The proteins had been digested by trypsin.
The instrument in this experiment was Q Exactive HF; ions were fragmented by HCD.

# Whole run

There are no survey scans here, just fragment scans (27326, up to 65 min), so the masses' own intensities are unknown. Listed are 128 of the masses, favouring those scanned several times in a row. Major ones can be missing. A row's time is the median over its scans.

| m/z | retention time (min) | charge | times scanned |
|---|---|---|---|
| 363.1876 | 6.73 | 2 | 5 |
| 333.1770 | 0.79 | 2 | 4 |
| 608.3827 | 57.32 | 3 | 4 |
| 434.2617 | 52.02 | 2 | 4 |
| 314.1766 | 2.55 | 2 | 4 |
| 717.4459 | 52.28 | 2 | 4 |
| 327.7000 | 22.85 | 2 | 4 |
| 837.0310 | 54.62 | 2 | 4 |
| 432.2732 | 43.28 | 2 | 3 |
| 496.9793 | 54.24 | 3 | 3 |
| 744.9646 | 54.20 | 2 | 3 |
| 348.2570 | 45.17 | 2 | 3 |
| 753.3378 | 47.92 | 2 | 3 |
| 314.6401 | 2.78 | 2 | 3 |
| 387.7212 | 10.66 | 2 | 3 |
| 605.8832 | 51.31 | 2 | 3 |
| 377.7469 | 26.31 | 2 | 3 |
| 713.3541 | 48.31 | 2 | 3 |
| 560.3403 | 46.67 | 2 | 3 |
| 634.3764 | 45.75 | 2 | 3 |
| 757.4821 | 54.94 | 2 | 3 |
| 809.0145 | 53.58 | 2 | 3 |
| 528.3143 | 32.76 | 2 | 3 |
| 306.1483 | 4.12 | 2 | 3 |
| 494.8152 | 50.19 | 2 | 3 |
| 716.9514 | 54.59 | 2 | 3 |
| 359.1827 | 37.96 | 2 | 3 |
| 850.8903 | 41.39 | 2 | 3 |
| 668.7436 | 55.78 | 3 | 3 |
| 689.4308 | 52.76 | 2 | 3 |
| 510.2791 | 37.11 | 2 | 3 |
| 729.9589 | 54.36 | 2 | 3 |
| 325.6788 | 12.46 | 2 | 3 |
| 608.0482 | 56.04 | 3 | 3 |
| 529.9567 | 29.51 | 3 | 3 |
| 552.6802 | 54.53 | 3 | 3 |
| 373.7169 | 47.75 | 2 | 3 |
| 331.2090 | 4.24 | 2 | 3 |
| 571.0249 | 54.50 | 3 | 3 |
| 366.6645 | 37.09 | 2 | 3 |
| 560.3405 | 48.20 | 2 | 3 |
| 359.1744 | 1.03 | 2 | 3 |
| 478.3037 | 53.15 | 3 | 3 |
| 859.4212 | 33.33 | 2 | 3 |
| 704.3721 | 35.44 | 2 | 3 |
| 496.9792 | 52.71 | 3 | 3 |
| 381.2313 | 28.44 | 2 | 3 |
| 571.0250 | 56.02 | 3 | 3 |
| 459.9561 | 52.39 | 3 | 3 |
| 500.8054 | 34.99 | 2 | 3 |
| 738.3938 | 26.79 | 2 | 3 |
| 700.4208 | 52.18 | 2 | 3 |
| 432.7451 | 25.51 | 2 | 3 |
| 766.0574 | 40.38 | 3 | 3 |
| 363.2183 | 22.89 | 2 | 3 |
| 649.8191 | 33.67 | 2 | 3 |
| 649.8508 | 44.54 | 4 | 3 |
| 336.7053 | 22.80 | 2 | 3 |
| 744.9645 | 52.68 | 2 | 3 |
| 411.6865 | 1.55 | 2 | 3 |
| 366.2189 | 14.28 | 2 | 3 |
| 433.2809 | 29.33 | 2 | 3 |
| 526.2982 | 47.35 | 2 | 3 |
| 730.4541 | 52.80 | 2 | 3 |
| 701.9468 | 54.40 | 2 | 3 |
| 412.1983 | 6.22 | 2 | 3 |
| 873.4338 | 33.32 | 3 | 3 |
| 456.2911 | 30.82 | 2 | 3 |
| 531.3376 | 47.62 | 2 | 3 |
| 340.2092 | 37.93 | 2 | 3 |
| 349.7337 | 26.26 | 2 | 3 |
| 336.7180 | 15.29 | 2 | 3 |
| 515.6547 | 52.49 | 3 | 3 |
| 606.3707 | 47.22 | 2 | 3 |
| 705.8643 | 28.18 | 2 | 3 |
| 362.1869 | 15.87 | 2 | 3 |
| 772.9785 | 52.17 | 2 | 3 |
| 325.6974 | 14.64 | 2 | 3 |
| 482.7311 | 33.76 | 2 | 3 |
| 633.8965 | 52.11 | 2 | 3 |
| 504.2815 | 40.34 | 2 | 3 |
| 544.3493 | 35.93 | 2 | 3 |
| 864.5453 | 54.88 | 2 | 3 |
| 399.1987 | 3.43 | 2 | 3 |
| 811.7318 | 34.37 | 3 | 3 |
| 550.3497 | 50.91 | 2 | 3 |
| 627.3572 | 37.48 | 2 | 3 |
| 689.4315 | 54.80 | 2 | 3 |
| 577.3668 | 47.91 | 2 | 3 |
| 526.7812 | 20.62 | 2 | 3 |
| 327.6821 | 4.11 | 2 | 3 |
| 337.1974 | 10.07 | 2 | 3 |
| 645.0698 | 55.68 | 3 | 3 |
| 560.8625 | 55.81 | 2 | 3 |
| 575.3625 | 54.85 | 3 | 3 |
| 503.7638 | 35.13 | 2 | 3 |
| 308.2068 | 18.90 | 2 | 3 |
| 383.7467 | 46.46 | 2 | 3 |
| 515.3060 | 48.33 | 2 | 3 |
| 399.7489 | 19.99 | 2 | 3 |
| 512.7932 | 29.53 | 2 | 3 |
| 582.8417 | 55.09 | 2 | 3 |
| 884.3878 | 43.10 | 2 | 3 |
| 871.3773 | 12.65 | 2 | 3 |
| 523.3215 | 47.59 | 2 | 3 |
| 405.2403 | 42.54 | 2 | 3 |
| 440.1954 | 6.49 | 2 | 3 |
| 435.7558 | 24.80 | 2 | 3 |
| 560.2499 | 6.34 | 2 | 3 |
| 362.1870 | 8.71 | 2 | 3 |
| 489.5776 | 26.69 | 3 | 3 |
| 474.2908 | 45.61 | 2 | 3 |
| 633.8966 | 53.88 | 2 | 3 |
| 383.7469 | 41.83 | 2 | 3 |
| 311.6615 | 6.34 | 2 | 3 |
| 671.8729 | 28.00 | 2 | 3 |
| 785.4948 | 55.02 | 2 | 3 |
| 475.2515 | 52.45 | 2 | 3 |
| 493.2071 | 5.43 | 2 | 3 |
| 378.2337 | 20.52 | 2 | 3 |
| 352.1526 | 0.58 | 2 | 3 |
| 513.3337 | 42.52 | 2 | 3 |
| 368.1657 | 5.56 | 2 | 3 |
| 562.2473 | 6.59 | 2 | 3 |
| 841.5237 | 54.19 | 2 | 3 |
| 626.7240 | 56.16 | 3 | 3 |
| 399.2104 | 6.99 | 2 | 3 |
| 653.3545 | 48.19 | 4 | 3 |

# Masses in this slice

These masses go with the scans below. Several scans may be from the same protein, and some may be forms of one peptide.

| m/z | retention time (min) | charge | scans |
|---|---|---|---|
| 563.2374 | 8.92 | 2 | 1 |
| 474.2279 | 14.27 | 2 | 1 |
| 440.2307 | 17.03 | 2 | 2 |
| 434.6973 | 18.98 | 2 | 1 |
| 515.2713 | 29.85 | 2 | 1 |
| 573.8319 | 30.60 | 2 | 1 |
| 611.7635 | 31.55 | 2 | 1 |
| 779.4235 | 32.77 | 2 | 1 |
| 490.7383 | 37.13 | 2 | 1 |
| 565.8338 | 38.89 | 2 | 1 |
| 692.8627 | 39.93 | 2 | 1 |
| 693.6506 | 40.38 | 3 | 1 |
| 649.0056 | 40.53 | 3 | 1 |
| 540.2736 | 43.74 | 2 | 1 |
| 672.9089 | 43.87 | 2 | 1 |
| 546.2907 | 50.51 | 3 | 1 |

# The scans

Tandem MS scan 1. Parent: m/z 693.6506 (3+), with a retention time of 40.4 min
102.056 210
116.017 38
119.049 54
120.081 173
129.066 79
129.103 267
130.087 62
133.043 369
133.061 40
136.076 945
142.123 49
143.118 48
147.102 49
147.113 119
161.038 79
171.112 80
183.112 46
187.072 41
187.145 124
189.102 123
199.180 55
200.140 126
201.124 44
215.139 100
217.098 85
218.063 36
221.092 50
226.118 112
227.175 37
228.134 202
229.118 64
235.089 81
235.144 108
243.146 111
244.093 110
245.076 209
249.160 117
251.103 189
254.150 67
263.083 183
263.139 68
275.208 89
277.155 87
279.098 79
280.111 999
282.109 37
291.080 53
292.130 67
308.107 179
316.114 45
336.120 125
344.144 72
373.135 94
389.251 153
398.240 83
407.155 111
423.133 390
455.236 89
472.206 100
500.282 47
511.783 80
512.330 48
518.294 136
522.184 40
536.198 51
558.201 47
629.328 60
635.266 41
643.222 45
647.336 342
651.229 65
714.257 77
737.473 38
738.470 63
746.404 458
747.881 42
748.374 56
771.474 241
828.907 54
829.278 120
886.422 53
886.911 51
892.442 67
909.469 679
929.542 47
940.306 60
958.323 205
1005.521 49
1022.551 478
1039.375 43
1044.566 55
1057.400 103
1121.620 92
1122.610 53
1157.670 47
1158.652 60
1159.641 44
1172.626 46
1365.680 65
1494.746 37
Assignments: a2 (280.111), Imm-Y (136.076), y7 (909.469), y8 (1022.551), y6 (746.404), b3 (423.133), a1 (133.043), y5 (647.336), y1-H2O (129.103), Imm-E (102.056), int. DE (245.076), b8 (958.323), int. DY-CO (251.103), b2 (308.107), Imm-F (120.081), y3 (389.251), y4 (518.294), int. DYG (336.120), b7 (829.278), y1 (147.113), int. LY-CO (249.160), int. NK (243.146), int. DYGA (407.155), int. EN (244.093), int. YV-CO (235.144), b9 (1057.400), int. VEEN (472.206), int. EEN (373.135), y9 (1121.620), y7++ (455.236), y2 (275.208), int. LY (277.155), y8++ (511.783), int. GA (129.066), int. DY (279.098), b6 (714.257), int. DEV (344.144), int. YV (263.139), y7-NH3 (892.442), int. YGA (292.130), y11 (1365.680), int. EV (229.118), y1-NH3 (130.087), y5-H2O (629.328), b8-H2O (940.306), y14++ (828.907), y15++ (886.422), int. YG (221.092), y8-NH3 (1005.521), y4-H2O (500.282), b5 (643.222), int. ADE (316.114), int. EV-CO (201.124), b9-H2O (1039.375), int. AD (187.072)
Hits:
1) C[+57.0215]FDYGADEVLYVEENKK | 0.99

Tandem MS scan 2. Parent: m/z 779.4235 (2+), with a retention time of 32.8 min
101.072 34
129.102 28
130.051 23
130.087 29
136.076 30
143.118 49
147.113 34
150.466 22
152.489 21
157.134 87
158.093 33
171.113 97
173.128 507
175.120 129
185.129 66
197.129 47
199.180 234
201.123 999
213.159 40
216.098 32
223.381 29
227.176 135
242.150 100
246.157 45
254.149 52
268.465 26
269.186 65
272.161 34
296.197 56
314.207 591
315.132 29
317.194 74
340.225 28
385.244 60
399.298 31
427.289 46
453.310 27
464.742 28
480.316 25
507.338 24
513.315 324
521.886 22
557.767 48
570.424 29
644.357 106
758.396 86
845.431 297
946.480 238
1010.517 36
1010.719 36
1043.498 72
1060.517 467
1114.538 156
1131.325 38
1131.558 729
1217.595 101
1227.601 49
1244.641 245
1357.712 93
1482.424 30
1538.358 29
Assignments: b2 (201.123), y11 (1131.558), b3 (314.207), a2 (173.128), y10 (1060.517), y5 (513.315), y8 (845.431), y12 (1244.641), y9 (946.480), int. LI-CO (199.180), y11-NH3 (1114.538), int. LI (227.176), y1 (175.120), y6 (644.357), int. VAA (242.150), int. VA (171.113), y13 (1357.712), int. IA-CO (157.134), y7 (758.396), y3 (317.194), y10-NH3 (1043.498), int. IA (185.129), b3-H2O (296.197), int. VA-CO (143.118), y11-NH3++ (557.767), int. PV (197.129), b4 (427.289), y2 (246.157), int. VL (213.159), y1-NH3 (158.093), int. NT (216.098), a4 (399.298), y9-H2O++ (464.742), b5-H2O (480.316)
Hits:
1) TVLIANTSNMPVAAR | 0.99

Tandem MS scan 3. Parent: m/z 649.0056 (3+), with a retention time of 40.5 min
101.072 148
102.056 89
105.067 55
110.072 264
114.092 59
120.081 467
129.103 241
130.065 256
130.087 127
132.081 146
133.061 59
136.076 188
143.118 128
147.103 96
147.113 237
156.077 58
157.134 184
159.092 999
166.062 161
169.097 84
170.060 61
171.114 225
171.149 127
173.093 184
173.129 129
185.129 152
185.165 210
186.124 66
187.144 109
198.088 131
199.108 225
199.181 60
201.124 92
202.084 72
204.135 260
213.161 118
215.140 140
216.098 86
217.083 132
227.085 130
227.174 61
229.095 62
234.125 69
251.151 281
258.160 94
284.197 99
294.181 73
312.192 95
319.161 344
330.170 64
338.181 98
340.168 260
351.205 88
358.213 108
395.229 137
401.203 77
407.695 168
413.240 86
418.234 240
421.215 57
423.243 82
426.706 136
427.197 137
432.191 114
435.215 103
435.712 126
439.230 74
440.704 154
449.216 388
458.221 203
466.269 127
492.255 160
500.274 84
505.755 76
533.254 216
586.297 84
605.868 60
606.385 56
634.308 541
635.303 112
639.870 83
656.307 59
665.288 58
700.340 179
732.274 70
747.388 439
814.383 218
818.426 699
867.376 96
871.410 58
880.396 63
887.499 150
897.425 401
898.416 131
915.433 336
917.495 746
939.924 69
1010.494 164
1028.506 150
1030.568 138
Assignments: y9 (917.495), y8 (818.426), y6 (634.308), Imm-F (120.081), y7 (747.388), b8-H2O (897.425), b8-H2O++ (449.216), y3 (319.161), b8 (915.433), b2 (251.151), Imm-H (110.072), y2 (204.135), y1-H2O (129.103), y4 (418.234), y1 (147.113), int. VA (171.114), b7 (814.383), y5 (533.254), int. IV-CO (185.165), b8++ (458.221), int. AI-CO (157.134), b6 (700.340), b7++ (407.695), b9-H2O (1010.494), int. AI (185.129), b9 (1028.506), int. TI (215.140), y10 (1030.568), int. TD (217.083), int. NT-H2O (198.088), b8-NH3 (898.416), int. VA-CO (143.118), y1-NH3 (130.087), int. IV (213.161), int. TI-CO (187.144), int. IVA (284.197), b3 (338.181), int. NT (216.098), b5 (586.297), y4-NH3 (401.203), b9-H2O++ (505.755), b4 (439.230), y2-H2O (186.124), int. NN (229.095), b4-H2O (421.215)
Hits:
1) IHSTFNNTIVAITDVDGK | 0.99

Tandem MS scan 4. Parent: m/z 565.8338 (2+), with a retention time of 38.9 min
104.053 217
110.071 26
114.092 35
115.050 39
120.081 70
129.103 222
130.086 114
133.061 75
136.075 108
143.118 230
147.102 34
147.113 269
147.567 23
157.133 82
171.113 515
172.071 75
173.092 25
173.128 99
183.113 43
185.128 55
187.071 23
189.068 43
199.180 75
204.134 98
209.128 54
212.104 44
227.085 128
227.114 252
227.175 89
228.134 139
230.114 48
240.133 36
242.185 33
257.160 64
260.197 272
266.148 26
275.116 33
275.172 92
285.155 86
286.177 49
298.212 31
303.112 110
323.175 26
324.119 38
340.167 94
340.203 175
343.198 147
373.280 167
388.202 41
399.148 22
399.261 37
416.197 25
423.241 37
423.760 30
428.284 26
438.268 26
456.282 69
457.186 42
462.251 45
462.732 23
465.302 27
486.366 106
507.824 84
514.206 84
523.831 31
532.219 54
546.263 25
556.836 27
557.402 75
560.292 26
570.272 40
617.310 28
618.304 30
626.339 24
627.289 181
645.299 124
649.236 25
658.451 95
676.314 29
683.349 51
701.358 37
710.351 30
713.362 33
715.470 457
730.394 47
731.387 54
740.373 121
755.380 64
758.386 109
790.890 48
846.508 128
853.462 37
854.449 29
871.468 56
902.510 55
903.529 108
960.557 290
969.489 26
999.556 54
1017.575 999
Assignments: y11 (1017.575), b2 (171.113), y7 (715.470), y10 (960.557), y2 (260.197), y1 (147.113), a2 (143.118), y1-H2O (129.103), Imm-M (104.053), b8-H2O (627.289), y3 (373.280), int. GTAL (343.198), b3 (228.134), y8 (846.508), b8 (645.299), b9-H2O (740.373), y1-NH3 (130.086), int. GGGM (303.112), b9 (758.386), y9 (903.529), y4 (486.366), y6 (658.451), int. LI (227.175), b4 (285.155), int. AL-CO (157.133), int. LI-CO (199.180), y5 (557.402), int. GGG (172.071), a4 (257.160), b10 (871.468), int. AL (185.128), y11-H2O (999.556), int. TAL (286.177), int. GTA (230.114), a9 (730.394), int. GTA-H2O (212.104), int. GM (189.068), a5 (388.202), int. GG (115.050), int. TALI (399.261), b10-H2O (853.462), y2-H2O (242.185), int. ALI (298.212), y8++ (423.760), a8 (617.310), parent-H2O++ (556.836), int. TA (173.092), b5 (416.197)
Hits:
1) IGGGMGTALILK | 0.99

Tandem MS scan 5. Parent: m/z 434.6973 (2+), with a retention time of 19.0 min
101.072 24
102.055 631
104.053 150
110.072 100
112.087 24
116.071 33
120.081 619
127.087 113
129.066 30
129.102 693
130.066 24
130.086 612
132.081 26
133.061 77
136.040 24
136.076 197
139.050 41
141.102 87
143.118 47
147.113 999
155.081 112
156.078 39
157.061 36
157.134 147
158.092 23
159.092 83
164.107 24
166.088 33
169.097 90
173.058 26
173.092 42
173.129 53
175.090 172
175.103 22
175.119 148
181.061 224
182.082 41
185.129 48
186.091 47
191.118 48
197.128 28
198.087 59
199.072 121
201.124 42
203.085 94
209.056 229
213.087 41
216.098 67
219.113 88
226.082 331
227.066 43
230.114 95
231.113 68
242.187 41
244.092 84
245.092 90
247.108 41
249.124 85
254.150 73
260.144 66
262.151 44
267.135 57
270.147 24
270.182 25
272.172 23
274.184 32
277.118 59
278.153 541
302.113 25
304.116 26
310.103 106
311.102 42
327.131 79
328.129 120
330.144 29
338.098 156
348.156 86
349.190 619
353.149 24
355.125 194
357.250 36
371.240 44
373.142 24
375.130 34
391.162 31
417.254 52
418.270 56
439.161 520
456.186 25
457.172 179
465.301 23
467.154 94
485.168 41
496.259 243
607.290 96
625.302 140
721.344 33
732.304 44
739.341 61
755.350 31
Assignments: y1 (147.113), y1-H2O (129.102), a1 (102.055), Imm-F (120.081), y3 (349.190), y1-NH3 (130.086), y2 (278.153), b2-H2O (226.082), y4 (496.259), b3-H2O (355.125), int. AM-CO (175.090), Imm-M (104.053), y5 (625.302), y5-H2O (607.290), int. AM (203.085), int. FA (219.113), int. EFA (348.156), int. EF-CO (249.124), b2 (244.092), a2 (216.098), y2-H2O (260.144), y6 (739.341), int. EF (277.118), int. FA-CO (191.118), b2-NH3 (227.066), int. NEF (391.162), int. EFA-H2O (330.144)
Hits:
1) ENEFAMK | 0.99

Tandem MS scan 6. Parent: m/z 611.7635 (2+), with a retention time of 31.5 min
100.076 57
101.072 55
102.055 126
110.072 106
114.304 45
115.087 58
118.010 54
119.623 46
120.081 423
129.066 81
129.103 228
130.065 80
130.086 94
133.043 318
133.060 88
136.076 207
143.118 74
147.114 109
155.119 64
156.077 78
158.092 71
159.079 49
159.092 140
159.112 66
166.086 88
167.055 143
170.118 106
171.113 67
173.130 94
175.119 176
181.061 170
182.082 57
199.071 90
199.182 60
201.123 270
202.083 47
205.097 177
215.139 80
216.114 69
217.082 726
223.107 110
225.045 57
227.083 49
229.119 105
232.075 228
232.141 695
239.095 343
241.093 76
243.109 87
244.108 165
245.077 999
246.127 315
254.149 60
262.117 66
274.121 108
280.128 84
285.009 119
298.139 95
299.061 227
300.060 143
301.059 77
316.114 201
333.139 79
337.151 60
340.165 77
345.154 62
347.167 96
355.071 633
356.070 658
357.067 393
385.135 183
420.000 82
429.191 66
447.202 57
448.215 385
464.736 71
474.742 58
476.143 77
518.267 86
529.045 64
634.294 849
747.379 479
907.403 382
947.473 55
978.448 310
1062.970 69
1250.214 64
Assignments: b2 (245.077), y5 (634.294), a2 (217.082), y2 (232.141), y6 (747.379), y4 (448.215), y7 (907.403), Imm-C(cam) (133.043), y8 (978.448), b3 (316.114), y1 (175.119), Imm-W (159.092), Imm-E (102.055), y3 (347.167), b4 (476.143), y1-NH3 (158.092)
Hits:
1) DEAC[+57.0215]LWTDGR | 0.99

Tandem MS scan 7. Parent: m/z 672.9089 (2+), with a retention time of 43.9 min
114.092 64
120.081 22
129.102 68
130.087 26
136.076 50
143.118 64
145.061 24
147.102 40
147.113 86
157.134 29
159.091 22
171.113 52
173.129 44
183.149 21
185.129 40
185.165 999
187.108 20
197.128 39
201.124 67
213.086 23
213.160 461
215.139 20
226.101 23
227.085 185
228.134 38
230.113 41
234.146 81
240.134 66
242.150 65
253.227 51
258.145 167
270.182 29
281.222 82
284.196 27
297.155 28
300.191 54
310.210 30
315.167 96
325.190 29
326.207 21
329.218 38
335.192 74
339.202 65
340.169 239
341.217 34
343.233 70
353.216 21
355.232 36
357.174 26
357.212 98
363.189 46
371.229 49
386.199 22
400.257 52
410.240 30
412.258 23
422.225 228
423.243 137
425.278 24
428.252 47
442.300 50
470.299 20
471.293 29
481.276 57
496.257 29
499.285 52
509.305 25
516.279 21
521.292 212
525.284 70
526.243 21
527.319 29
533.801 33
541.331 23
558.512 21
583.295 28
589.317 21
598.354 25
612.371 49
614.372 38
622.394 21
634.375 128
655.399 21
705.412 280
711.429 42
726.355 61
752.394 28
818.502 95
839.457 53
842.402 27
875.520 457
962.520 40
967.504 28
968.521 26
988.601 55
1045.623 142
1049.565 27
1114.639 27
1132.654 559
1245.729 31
Assignments: a2 (185.165), y12 (1132.654), b2 (213.160), y9 (875.520), y7 (705.412), y4 (422.225), y5 (521.292), int. LSG (258.145), y11 (1045.623), y6 (634.375), b4 (357.212), int. SGLG (315.167), y8 (818.502), y1 (147.113), y2 (234.146), y3 (335.192), y1-H2O (129.102), int. LS (201.124), int. LSG-H2O (240.134), int. GIA (242.150), b4-H2O (339.202), int. GL-CO (143.118), y10 (988.601), b3 (300.191), int. GL (171.113), a5 (442.300), int. LSGL (371.229), int. LS-CO (173.129), b8 (711.429), int. IA (185.129), int. GLG (228.134), y13-H2O++ (614.372), a4 (329.218), int. LGIA (355.232), int. GLGI (341.217), y13 (1245.729), b6 (527.319), int. IA-CO (157.134), y12-H2O (1114.639), int. LGI (284.196), y1-NH3 (130.087), b6-H2O (509.305), int. SG (145.061), b7-H2O (622.394), y7++ (353.216), b5 (470.299), int. VS (187.108)
Hits:
1) VLSGLGIAIVSTSK | 0.99

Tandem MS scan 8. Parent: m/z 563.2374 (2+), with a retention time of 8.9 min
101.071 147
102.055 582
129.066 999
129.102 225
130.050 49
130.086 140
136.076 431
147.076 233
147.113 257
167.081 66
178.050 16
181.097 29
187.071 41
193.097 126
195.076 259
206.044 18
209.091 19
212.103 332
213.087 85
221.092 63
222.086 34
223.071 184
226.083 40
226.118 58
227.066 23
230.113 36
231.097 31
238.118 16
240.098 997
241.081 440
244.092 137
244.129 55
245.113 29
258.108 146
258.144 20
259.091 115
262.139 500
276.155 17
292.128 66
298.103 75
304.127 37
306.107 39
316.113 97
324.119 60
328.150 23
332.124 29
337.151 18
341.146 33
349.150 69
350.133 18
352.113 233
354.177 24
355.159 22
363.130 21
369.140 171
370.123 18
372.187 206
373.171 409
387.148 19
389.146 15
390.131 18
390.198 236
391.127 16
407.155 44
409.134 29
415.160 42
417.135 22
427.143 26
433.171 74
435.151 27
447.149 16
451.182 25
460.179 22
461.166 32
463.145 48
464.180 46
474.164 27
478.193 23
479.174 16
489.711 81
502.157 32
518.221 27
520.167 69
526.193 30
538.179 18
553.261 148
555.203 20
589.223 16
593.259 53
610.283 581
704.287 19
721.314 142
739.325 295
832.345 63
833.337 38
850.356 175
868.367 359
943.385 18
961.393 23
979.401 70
Assignments: b2-H2O (240.098), a1 (102.055), y5 (610.283), y2 (262.139), b2-NH3 (241.081), Imm-Y (136.076), y3-NH3 (373.171), y7 (868.367), y6 (739.325), y1 (147.113), y3 (390.198), y1-H2O (129.102), y3-H2O (372.187), y7-H2O (850.356), b3-H2O (369.140), y4 (553.261), Imm-Q (101.071), b2 (258.108), y6-H2O (721.314), y1-NH3 (130.086), int. QD (244.092), int. GY-CO (193.097), int. EE (259.091), int. EEG (316.113), y8-H2O++ (489.711), int. EEG-H2O (298.103), y8-NH3 (979.401), int. GYQ (349.150), int. YQ (292.128), int. GY (221.092), y2-H2O (244.129), y5-NH3 (593.259), int. GYQD (464.180), int. YQD (407.155), int. EG (187.071), a2 (230.113), int. EE-CO (231.097), int. EGY-H2O (332.124), y2-NH3 (245.113), int. EGYQ (478.193), b5-H2O (555.203), b3 (387.148), int. EGY (350.133), b3-NH3 (370.123), int. EEGY (479.174)
Hits:
1) EQEEGYQDK | 0.99

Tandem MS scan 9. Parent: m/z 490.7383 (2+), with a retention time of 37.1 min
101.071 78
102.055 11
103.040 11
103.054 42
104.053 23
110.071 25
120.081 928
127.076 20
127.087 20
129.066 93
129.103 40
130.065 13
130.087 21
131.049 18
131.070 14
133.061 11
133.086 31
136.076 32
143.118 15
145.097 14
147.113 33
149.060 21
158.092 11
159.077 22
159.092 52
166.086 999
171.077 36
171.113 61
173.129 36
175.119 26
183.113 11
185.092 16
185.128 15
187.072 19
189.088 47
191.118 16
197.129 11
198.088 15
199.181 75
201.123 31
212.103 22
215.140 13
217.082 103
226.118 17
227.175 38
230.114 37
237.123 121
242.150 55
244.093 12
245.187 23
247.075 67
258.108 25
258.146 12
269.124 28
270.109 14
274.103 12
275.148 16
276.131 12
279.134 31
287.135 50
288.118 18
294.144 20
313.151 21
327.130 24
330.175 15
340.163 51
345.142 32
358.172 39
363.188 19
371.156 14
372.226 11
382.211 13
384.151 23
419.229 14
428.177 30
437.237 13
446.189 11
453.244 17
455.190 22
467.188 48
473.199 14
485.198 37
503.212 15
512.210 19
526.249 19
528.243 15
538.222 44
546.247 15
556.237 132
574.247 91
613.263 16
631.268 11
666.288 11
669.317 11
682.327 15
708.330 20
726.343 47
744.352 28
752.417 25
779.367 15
Assignments: y1 (166.086), Imm-F (120.081), b7-H2O (556.237), y2 (237.123), b2 (217.082), int. AG (129.066), b7 (574.247), int. AG-CO (101.071), int. IG (171.113), int. GAI (242.150), int. AGTG (287.135), a2 (189.088), b9-H2O (726.343), int. AGT (230.114), b6-H2O (485.198), b4 (345.142), b5-H2O (428.177), b9 (744.352), b4-H2O (327.130), int. GT (159.077), int. AGT-H2O (212.103), y3 (294.144), int. DA (187.072), b3 (288.118), b6 (503.212), int. IG-CO (143.118), int. AI (185.128), b3-H2O (270.109), int. DAG (244.093), b8-H2O (669.317), b5 (446.189)
Hits:
1) TDAGTGAIGAF | 0.99

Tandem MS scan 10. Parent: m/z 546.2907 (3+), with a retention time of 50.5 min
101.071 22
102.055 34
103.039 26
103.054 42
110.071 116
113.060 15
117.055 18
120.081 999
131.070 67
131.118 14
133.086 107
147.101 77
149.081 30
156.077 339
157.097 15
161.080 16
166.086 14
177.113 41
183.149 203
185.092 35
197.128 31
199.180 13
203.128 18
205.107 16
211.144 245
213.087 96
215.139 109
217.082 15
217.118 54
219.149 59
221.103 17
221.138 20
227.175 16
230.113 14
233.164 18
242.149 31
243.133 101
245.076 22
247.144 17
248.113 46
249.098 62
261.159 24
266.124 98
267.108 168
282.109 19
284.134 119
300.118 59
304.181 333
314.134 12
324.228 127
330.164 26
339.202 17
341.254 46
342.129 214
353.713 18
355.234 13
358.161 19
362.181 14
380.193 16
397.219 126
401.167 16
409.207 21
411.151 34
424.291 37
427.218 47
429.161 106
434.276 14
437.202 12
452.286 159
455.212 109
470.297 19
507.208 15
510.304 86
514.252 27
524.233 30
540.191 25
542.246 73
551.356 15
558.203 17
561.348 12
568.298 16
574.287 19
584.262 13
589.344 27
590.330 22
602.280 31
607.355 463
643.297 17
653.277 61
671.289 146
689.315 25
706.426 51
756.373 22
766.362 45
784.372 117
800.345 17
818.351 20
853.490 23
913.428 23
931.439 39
Assignments: Imm-F (120.081), y5 (607.355), y1 (156.077), y5++ (304.181), int. PL (211.144), int. PDE (342.129), int. PL-CO (183.149), y2-NH3 (267.108), int. PLLQ (452.286), b6 (671.289), int. PLL (324.228), y3 (397.219), y2 (284.134), b7 (784.372), Imm-H (110.071), int. PDEI (455.212), a2 (215.139), int. ESPD (429.161), b2 (243.133), y2-H2O (266.124), int. PD (213.087), y4 (510.304), b5 (542.246), b6-H2O (653.277), int. SPD (300.118), y6 (706.426), b4 (427.218), b7-H2O (766.362), b8 (931.439), int. SP (185.092), Imm-E (102.055), int. LQ (242.149), int. VP (197.128), int. PDEIF (602.280), b5-H2O (524.233), a5 (514.252), b3 (330.164), int. IF (261.159), y7 (853.490), b8-H2O (913.428), Imm-Q (101.071), a7 (756.373), y5-NH3 (590.330), int. DE (245.076), b4-H2O (409.207), int. SPD-H2O (282.109), int. DEI (358.161), int. IF-CO (233.164), y6++ (353.713), a6 (643.297), y4-NH3++ (247.144), int. LL (227.175), y3-NH3 (380.193), int. SP-CO (157.097), int. ES (217.082), int. LL-CO (199.180), int. LLQ (355.234), int. ESP (314.134)
Hits:
1) LESPDEIFVPLLQH | 0.99

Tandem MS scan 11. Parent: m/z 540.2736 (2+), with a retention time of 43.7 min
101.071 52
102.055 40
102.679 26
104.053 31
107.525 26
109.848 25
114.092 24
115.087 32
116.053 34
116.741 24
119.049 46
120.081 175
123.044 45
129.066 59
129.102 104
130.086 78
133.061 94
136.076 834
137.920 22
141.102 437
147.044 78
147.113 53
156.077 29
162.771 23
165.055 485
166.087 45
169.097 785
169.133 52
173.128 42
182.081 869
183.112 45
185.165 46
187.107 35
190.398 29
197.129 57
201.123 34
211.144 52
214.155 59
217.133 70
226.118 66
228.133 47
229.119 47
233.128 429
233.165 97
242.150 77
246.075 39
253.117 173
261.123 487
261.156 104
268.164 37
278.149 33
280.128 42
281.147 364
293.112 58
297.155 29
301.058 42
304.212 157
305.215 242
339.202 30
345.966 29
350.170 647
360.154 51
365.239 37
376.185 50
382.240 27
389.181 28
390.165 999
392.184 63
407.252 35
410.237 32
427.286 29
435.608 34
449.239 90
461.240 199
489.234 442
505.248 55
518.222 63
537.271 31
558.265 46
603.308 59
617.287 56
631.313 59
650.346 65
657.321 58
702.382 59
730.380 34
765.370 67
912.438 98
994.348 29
Assignments: int. PYE (390.165), y1 (182.081), Imm-Y (136.076), y3 (350.170), int. PYEV (489.234), y2 (253.117), y4 (449.239), b3 (242.150), int. YEV (392.184), a7 (702.382), b6 (631.313), b2 (129.066), a3 (214.155), int. PYEVPA (657.321), a2 (101.071), Imm-E (102.055), int. GIP (268.164), b7 (730.380), b4 (339.202)
Hits:
1) AGIPYEVPAY | 0.99

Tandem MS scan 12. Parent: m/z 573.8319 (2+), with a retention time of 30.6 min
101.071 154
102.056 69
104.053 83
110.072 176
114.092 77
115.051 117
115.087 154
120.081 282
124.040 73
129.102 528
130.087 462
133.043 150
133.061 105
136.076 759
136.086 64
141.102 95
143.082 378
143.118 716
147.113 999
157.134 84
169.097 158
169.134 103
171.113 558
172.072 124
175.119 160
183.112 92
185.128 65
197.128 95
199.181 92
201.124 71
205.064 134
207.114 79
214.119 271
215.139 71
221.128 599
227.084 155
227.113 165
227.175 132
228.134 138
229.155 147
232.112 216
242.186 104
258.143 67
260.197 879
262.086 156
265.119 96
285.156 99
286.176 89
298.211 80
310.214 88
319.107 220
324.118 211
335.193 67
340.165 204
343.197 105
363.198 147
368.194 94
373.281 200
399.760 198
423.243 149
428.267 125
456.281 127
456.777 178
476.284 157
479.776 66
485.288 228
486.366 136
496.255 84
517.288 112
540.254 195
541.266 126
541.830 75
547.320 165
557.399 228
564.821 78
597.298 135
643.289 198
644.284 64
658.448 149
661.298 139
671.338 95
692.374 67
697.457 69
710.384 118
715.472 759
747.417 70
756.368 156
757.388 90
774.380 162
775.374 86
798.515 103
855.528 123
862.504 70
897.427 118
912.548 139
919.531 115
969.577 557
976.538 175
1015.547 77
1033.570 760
Against scan 4, this peptide measures about 16.00 Da heavier. The peaks in common include scan 4's b4, y1, y2, y3, y4, y5, y6 and y7. Moved by the same mass: that scan's b8 to 661.298, b9 to 774.380, y8 to 862.504, y9 to 919.531, y11 to 1033.570.
Assignments: y1 (147.113), y2 (260.197), y11 (1033.570), y7 (715.472), a2 (143.118), b2 (171.113), y11-CH4SO (969.577), y1-H2O (129.102), y1-NH3 (130.087), y11-CH4SO++ (485.288), y5 (557.399), int. GGGM[+15.9949] (319.107), y3 (373.281), b8-H2O (643.289), b9 (774.380), b9-H2O (756.368), int. GGM[+15.9949] (262.086), y8-NH3++ (423.243), y6 (658.448), b8 (661.298), y10-CH4SO (912.548), b3 (228.134), y4 (486.366), b8-CH4SO (597.298), int. GM[+15.9949] (205.064), int. LI (227.175), int. GGG (172.072), y9-CH4SO (855.528), b9-CH4SO (710.384), int. GG (115.051), y9 (919.531), y11++ (517.288), int. GTAL (343.197), y2-H2O (242.186), b4 (285.156), b5-CH4SO (368.194), int. LI-CO (199.181), int. TAL (286.176), int. AL-CO (157.134), Imm-M (104.053), int. ALI (298.211), parent-H2O++ (564.821), parent-CH4SO++ (541.830), y8 (862.504), y7-H2O (697.457), y10-H2O++ (479.776), int. AL (185.128)
Hits:
1) IGGGM[+15.9949]GTALILK | 0.99

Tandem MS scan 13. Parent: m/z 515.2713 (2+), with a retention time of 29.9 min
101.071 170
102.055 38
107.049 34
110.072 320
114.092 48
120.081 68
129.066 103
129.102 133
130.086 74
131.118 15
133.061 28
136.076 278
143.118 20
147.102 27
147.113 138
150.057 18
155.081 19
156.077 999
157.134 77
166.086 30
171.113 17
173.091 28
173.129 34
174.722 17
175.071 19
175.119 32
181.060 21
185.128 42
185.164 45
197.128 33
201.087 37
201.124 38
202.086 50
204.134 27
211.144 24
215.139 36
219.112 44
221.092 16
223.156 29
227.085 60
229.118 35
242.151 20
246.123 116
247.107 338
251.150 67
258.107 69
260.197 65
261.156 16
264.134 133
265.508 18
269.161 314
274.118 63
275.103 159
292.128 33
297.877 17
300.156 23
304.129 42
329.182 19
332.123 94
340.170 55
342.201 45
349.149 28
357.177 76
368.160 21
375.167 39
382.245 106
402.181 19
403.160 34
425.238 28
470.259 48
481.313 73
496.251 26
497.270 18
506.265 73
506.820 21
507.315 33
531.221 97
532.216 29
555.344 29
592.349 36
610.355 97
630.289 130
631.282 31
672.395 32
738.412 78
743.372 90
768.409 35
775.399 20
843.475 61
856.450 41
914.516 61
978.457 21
Assignments: y1 (156.077), Imm-H (110.072), y2 (269.161), Imm-Y (136.076), a1 (101.071), b2-NH3 (275.103), a2 (264.134), b6-H2O (630.289), y3 (382.245), int. GA (129.066), b5-H2O (531.221), y5 (610.355), b3-NH3 (332.123), b7-H2O (743.372), y7 (738.412), int. GAEV (357.177), y4 (481.313), parent-H2O++ (506.265), int. GAE (258.107), y2-H2O (251.150), b2-H2O (274.118), int. EVI (342.201), b8-H2O (856.450), int. EV-CO (201.124), Imm-E (102.055), int. AE (201.087), y5-H2O (592.349), int. EV (229.118), b4-NH3 (403.160), b2 (292.128), int. AE-CO (173.091), b3 (349.149), int. AEV (300.156), b4-H2O (402.181), int. YG (221.092)
Hits:
1) QYGAEVILH | 0.99

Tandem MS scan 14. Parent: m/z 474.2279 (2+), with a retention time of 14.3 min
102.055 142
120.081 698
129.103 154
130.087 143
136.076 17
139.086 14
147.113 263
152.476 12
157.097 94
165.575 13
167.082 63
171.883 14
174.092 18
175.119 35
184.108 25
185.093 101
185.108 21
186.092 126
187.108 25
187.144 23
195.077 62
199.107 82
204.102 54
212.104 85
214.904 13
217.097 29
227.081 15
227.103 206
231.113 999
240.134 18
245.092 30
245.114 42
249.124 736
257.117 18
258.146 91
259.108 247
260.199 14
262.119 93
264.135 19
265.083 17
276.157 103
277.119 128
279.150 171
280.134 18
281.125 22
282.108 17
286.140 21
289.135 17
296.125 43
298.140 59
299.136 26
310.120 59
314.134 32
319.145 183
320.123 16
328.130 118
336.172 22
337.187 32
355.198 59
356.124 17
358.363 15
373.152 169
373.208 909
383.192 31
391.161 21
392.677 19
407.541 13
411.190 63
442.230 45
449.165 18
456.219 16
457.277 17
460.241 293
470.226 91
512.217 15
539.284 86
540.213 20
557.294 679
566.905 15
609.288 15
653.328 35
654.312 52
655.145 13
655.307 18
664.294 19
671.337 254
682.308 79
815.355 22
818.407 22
Assignments: y3 (373.208), a2 (249.124), Imm-F (120.081), y5 (557.294), y4 (460.241), y1 (147.113), y6 (671.337), b2-H2O (259.108), int. PE (227.103), y5++ (279.150), b3-H2O (373.152), y1-H2O (129.103), y1-NH3 (130.087), a1 (102.055), b2 (277.119), y2 (276.157), int. PS (185.093), int. PS-CO (157.097), int. FN (262.119), y2-H2O (258.146), y5-H2O (539.284), int. NP (212.104), int. PE-CO (199.107), int. PSPE (411.190), int. PS-H2O (167.082), y3-H2O (355.198), y6-NH3 (654.312), y4-H2O (442.230), int. SPE-H2O (296.125), y6-H2O (653.328), int. SPE (314.134), int. NPS (299.136), int. NP-CO (184.108), int. NPS-H2O (281.125), y7 (818.407), y6++ (336.172), b3 (391.161)
Hits:
1) EFNPSPEK | 0.99

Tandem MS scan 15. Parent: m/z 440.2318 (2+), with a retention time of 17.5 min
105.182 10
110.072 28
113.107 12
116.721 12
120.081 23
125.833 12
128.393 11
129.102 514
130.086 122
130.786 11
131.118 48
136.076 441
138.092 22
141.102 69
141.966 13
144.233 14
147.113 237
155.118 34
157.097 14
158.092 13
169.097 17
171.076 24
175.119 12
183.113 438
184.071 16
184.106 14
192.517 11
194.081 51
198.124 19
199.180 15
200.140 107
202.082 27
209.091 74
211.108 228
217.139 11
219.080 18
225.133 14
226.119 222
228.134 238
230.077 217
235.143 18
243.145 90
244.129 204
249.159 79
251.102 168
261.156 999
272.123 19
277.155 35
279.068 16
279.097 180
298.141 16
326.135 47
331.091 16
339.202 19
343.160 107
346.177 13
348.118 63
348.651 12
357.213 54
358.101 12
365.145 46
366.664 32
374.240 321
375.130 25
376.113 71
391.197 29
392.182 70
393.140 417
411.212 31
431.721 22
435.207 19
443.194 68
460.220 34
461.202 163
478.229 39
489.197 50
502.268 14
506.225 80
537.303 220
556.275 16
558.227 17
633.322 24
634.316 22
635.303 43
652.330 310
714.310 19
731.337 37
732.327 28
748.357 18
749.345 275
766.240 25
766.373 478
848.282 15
Assignments: y2 (261.156), y1-H2O (129.102), y6 (766.373), Imm-Y (136.076), int. NDY (393.140), y3 (374.240), y5 (652.330), y6-NH3 (749.345), b2 (228.134), y1 (147.113), b2-NH3 (211.108), y4 (537.303), int. ND (230.077), y2-NH3 (244.129), int. DY (279.097), int. DY-CO (251.102), y1-NH3 (130.086), b3 (343.160), a2 (200.140), y2-H2O (243.145), b4 (506.225), int. YI-CO (249.159), int. DYI (392.182), y3-NH3 (357.213), b4-NH3 (489.197), b3-NH3 (326.135), y5-NH3 (635.303), a4 (478.229), int. YI (277.155), int. YIN (391.197), int. ND-CO (202.082), y5-H2O (634.316), parent-NH3++ (431.721), y6-H2O (748.357)
Hits:
1) LNDYINK | 0.99

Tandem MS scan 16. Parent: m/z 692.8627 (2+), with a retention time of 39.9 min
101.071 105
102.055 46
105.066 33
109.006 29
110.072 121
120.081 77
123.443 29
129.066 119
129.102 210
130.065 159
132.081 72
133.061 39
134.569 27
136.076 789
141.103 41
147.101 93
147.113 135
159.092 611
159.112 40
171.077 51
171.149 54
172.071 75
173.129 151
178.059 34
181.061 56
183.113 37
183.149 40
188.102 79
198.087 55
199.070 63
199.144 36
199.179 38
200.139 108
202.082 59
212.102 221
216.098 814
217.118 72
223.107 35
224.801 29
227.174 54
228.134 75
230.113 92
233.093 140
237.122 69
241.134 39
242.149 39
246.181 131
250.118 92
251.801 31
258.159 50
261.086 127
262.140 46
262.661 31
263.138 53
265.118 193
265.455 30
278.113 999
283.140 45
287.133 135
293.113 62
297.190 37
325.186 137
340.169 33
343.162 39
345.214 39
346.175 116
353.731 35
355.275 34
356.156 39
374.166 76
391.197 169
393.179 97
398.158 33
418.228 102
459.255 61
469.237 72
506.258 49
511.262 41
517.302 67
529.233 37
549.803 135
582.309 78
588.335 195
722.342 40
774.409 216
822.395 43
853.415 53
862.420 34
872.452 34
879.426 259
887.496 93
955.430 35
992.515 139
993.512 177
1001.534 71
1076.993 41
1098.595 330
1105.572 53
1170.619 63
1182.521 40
Assignments: b2 (216.098), Imm-W (159.092), y10 (1098.595), y7 (774.409), y1-H2O (129.102), y6 (588.335), int. PNI (325.186), y10++ (549.803), b3 (287.133), y1 (147.113), y2 (246.181), y4 (418.228), y8 (887.496), a2 (188.102), int. AVG (228.134), y9 (1001.534), y5 (517.302), b2-NH3 (199.070), b2-H2O (198.087), int. NAP (283.140), int. PNIW (511.262), int. AVGD (343.162)
Hits:
1) TNAPNIWAVGDVK | 0.99

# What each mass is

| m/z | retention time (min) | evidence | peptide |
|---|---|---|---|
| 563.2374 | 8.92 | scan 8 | EQEEGYQDK |
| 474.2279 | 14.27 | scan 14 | EFNPSPEK |
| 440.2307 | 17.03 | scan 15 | LNDYINK |
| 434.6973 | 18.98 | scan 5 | ENEFAMK |
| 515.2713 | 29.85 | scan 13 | QYGAEVILH |
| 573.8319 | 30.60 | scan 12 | IGGGM[+15.9949]GTALILK |
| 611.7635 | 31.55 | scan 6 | DEAC[+57.0215]LWTDGR |
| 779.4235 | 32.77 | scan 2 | TVLIANTSNMPVAAR |
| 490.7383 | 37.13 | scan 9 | TDAGTGAIGAF |
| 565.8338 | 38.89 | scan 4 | IGGGMGTALILK |
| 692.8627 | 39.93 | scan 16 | TNAPNIWAVGDVK |
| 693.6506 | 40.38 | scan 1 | C[+57.0215]FDYGADEVLYVEENKK |
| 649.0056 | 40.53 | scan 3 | IHSTFNNTIVAITDVDGK |
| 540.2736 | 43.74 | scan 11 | AGIPYEVPAY |
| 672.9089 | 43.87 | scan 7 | VLSGLGIAIVSTSK |
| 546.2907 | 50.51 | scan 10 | LESPDEIFVPLLQH |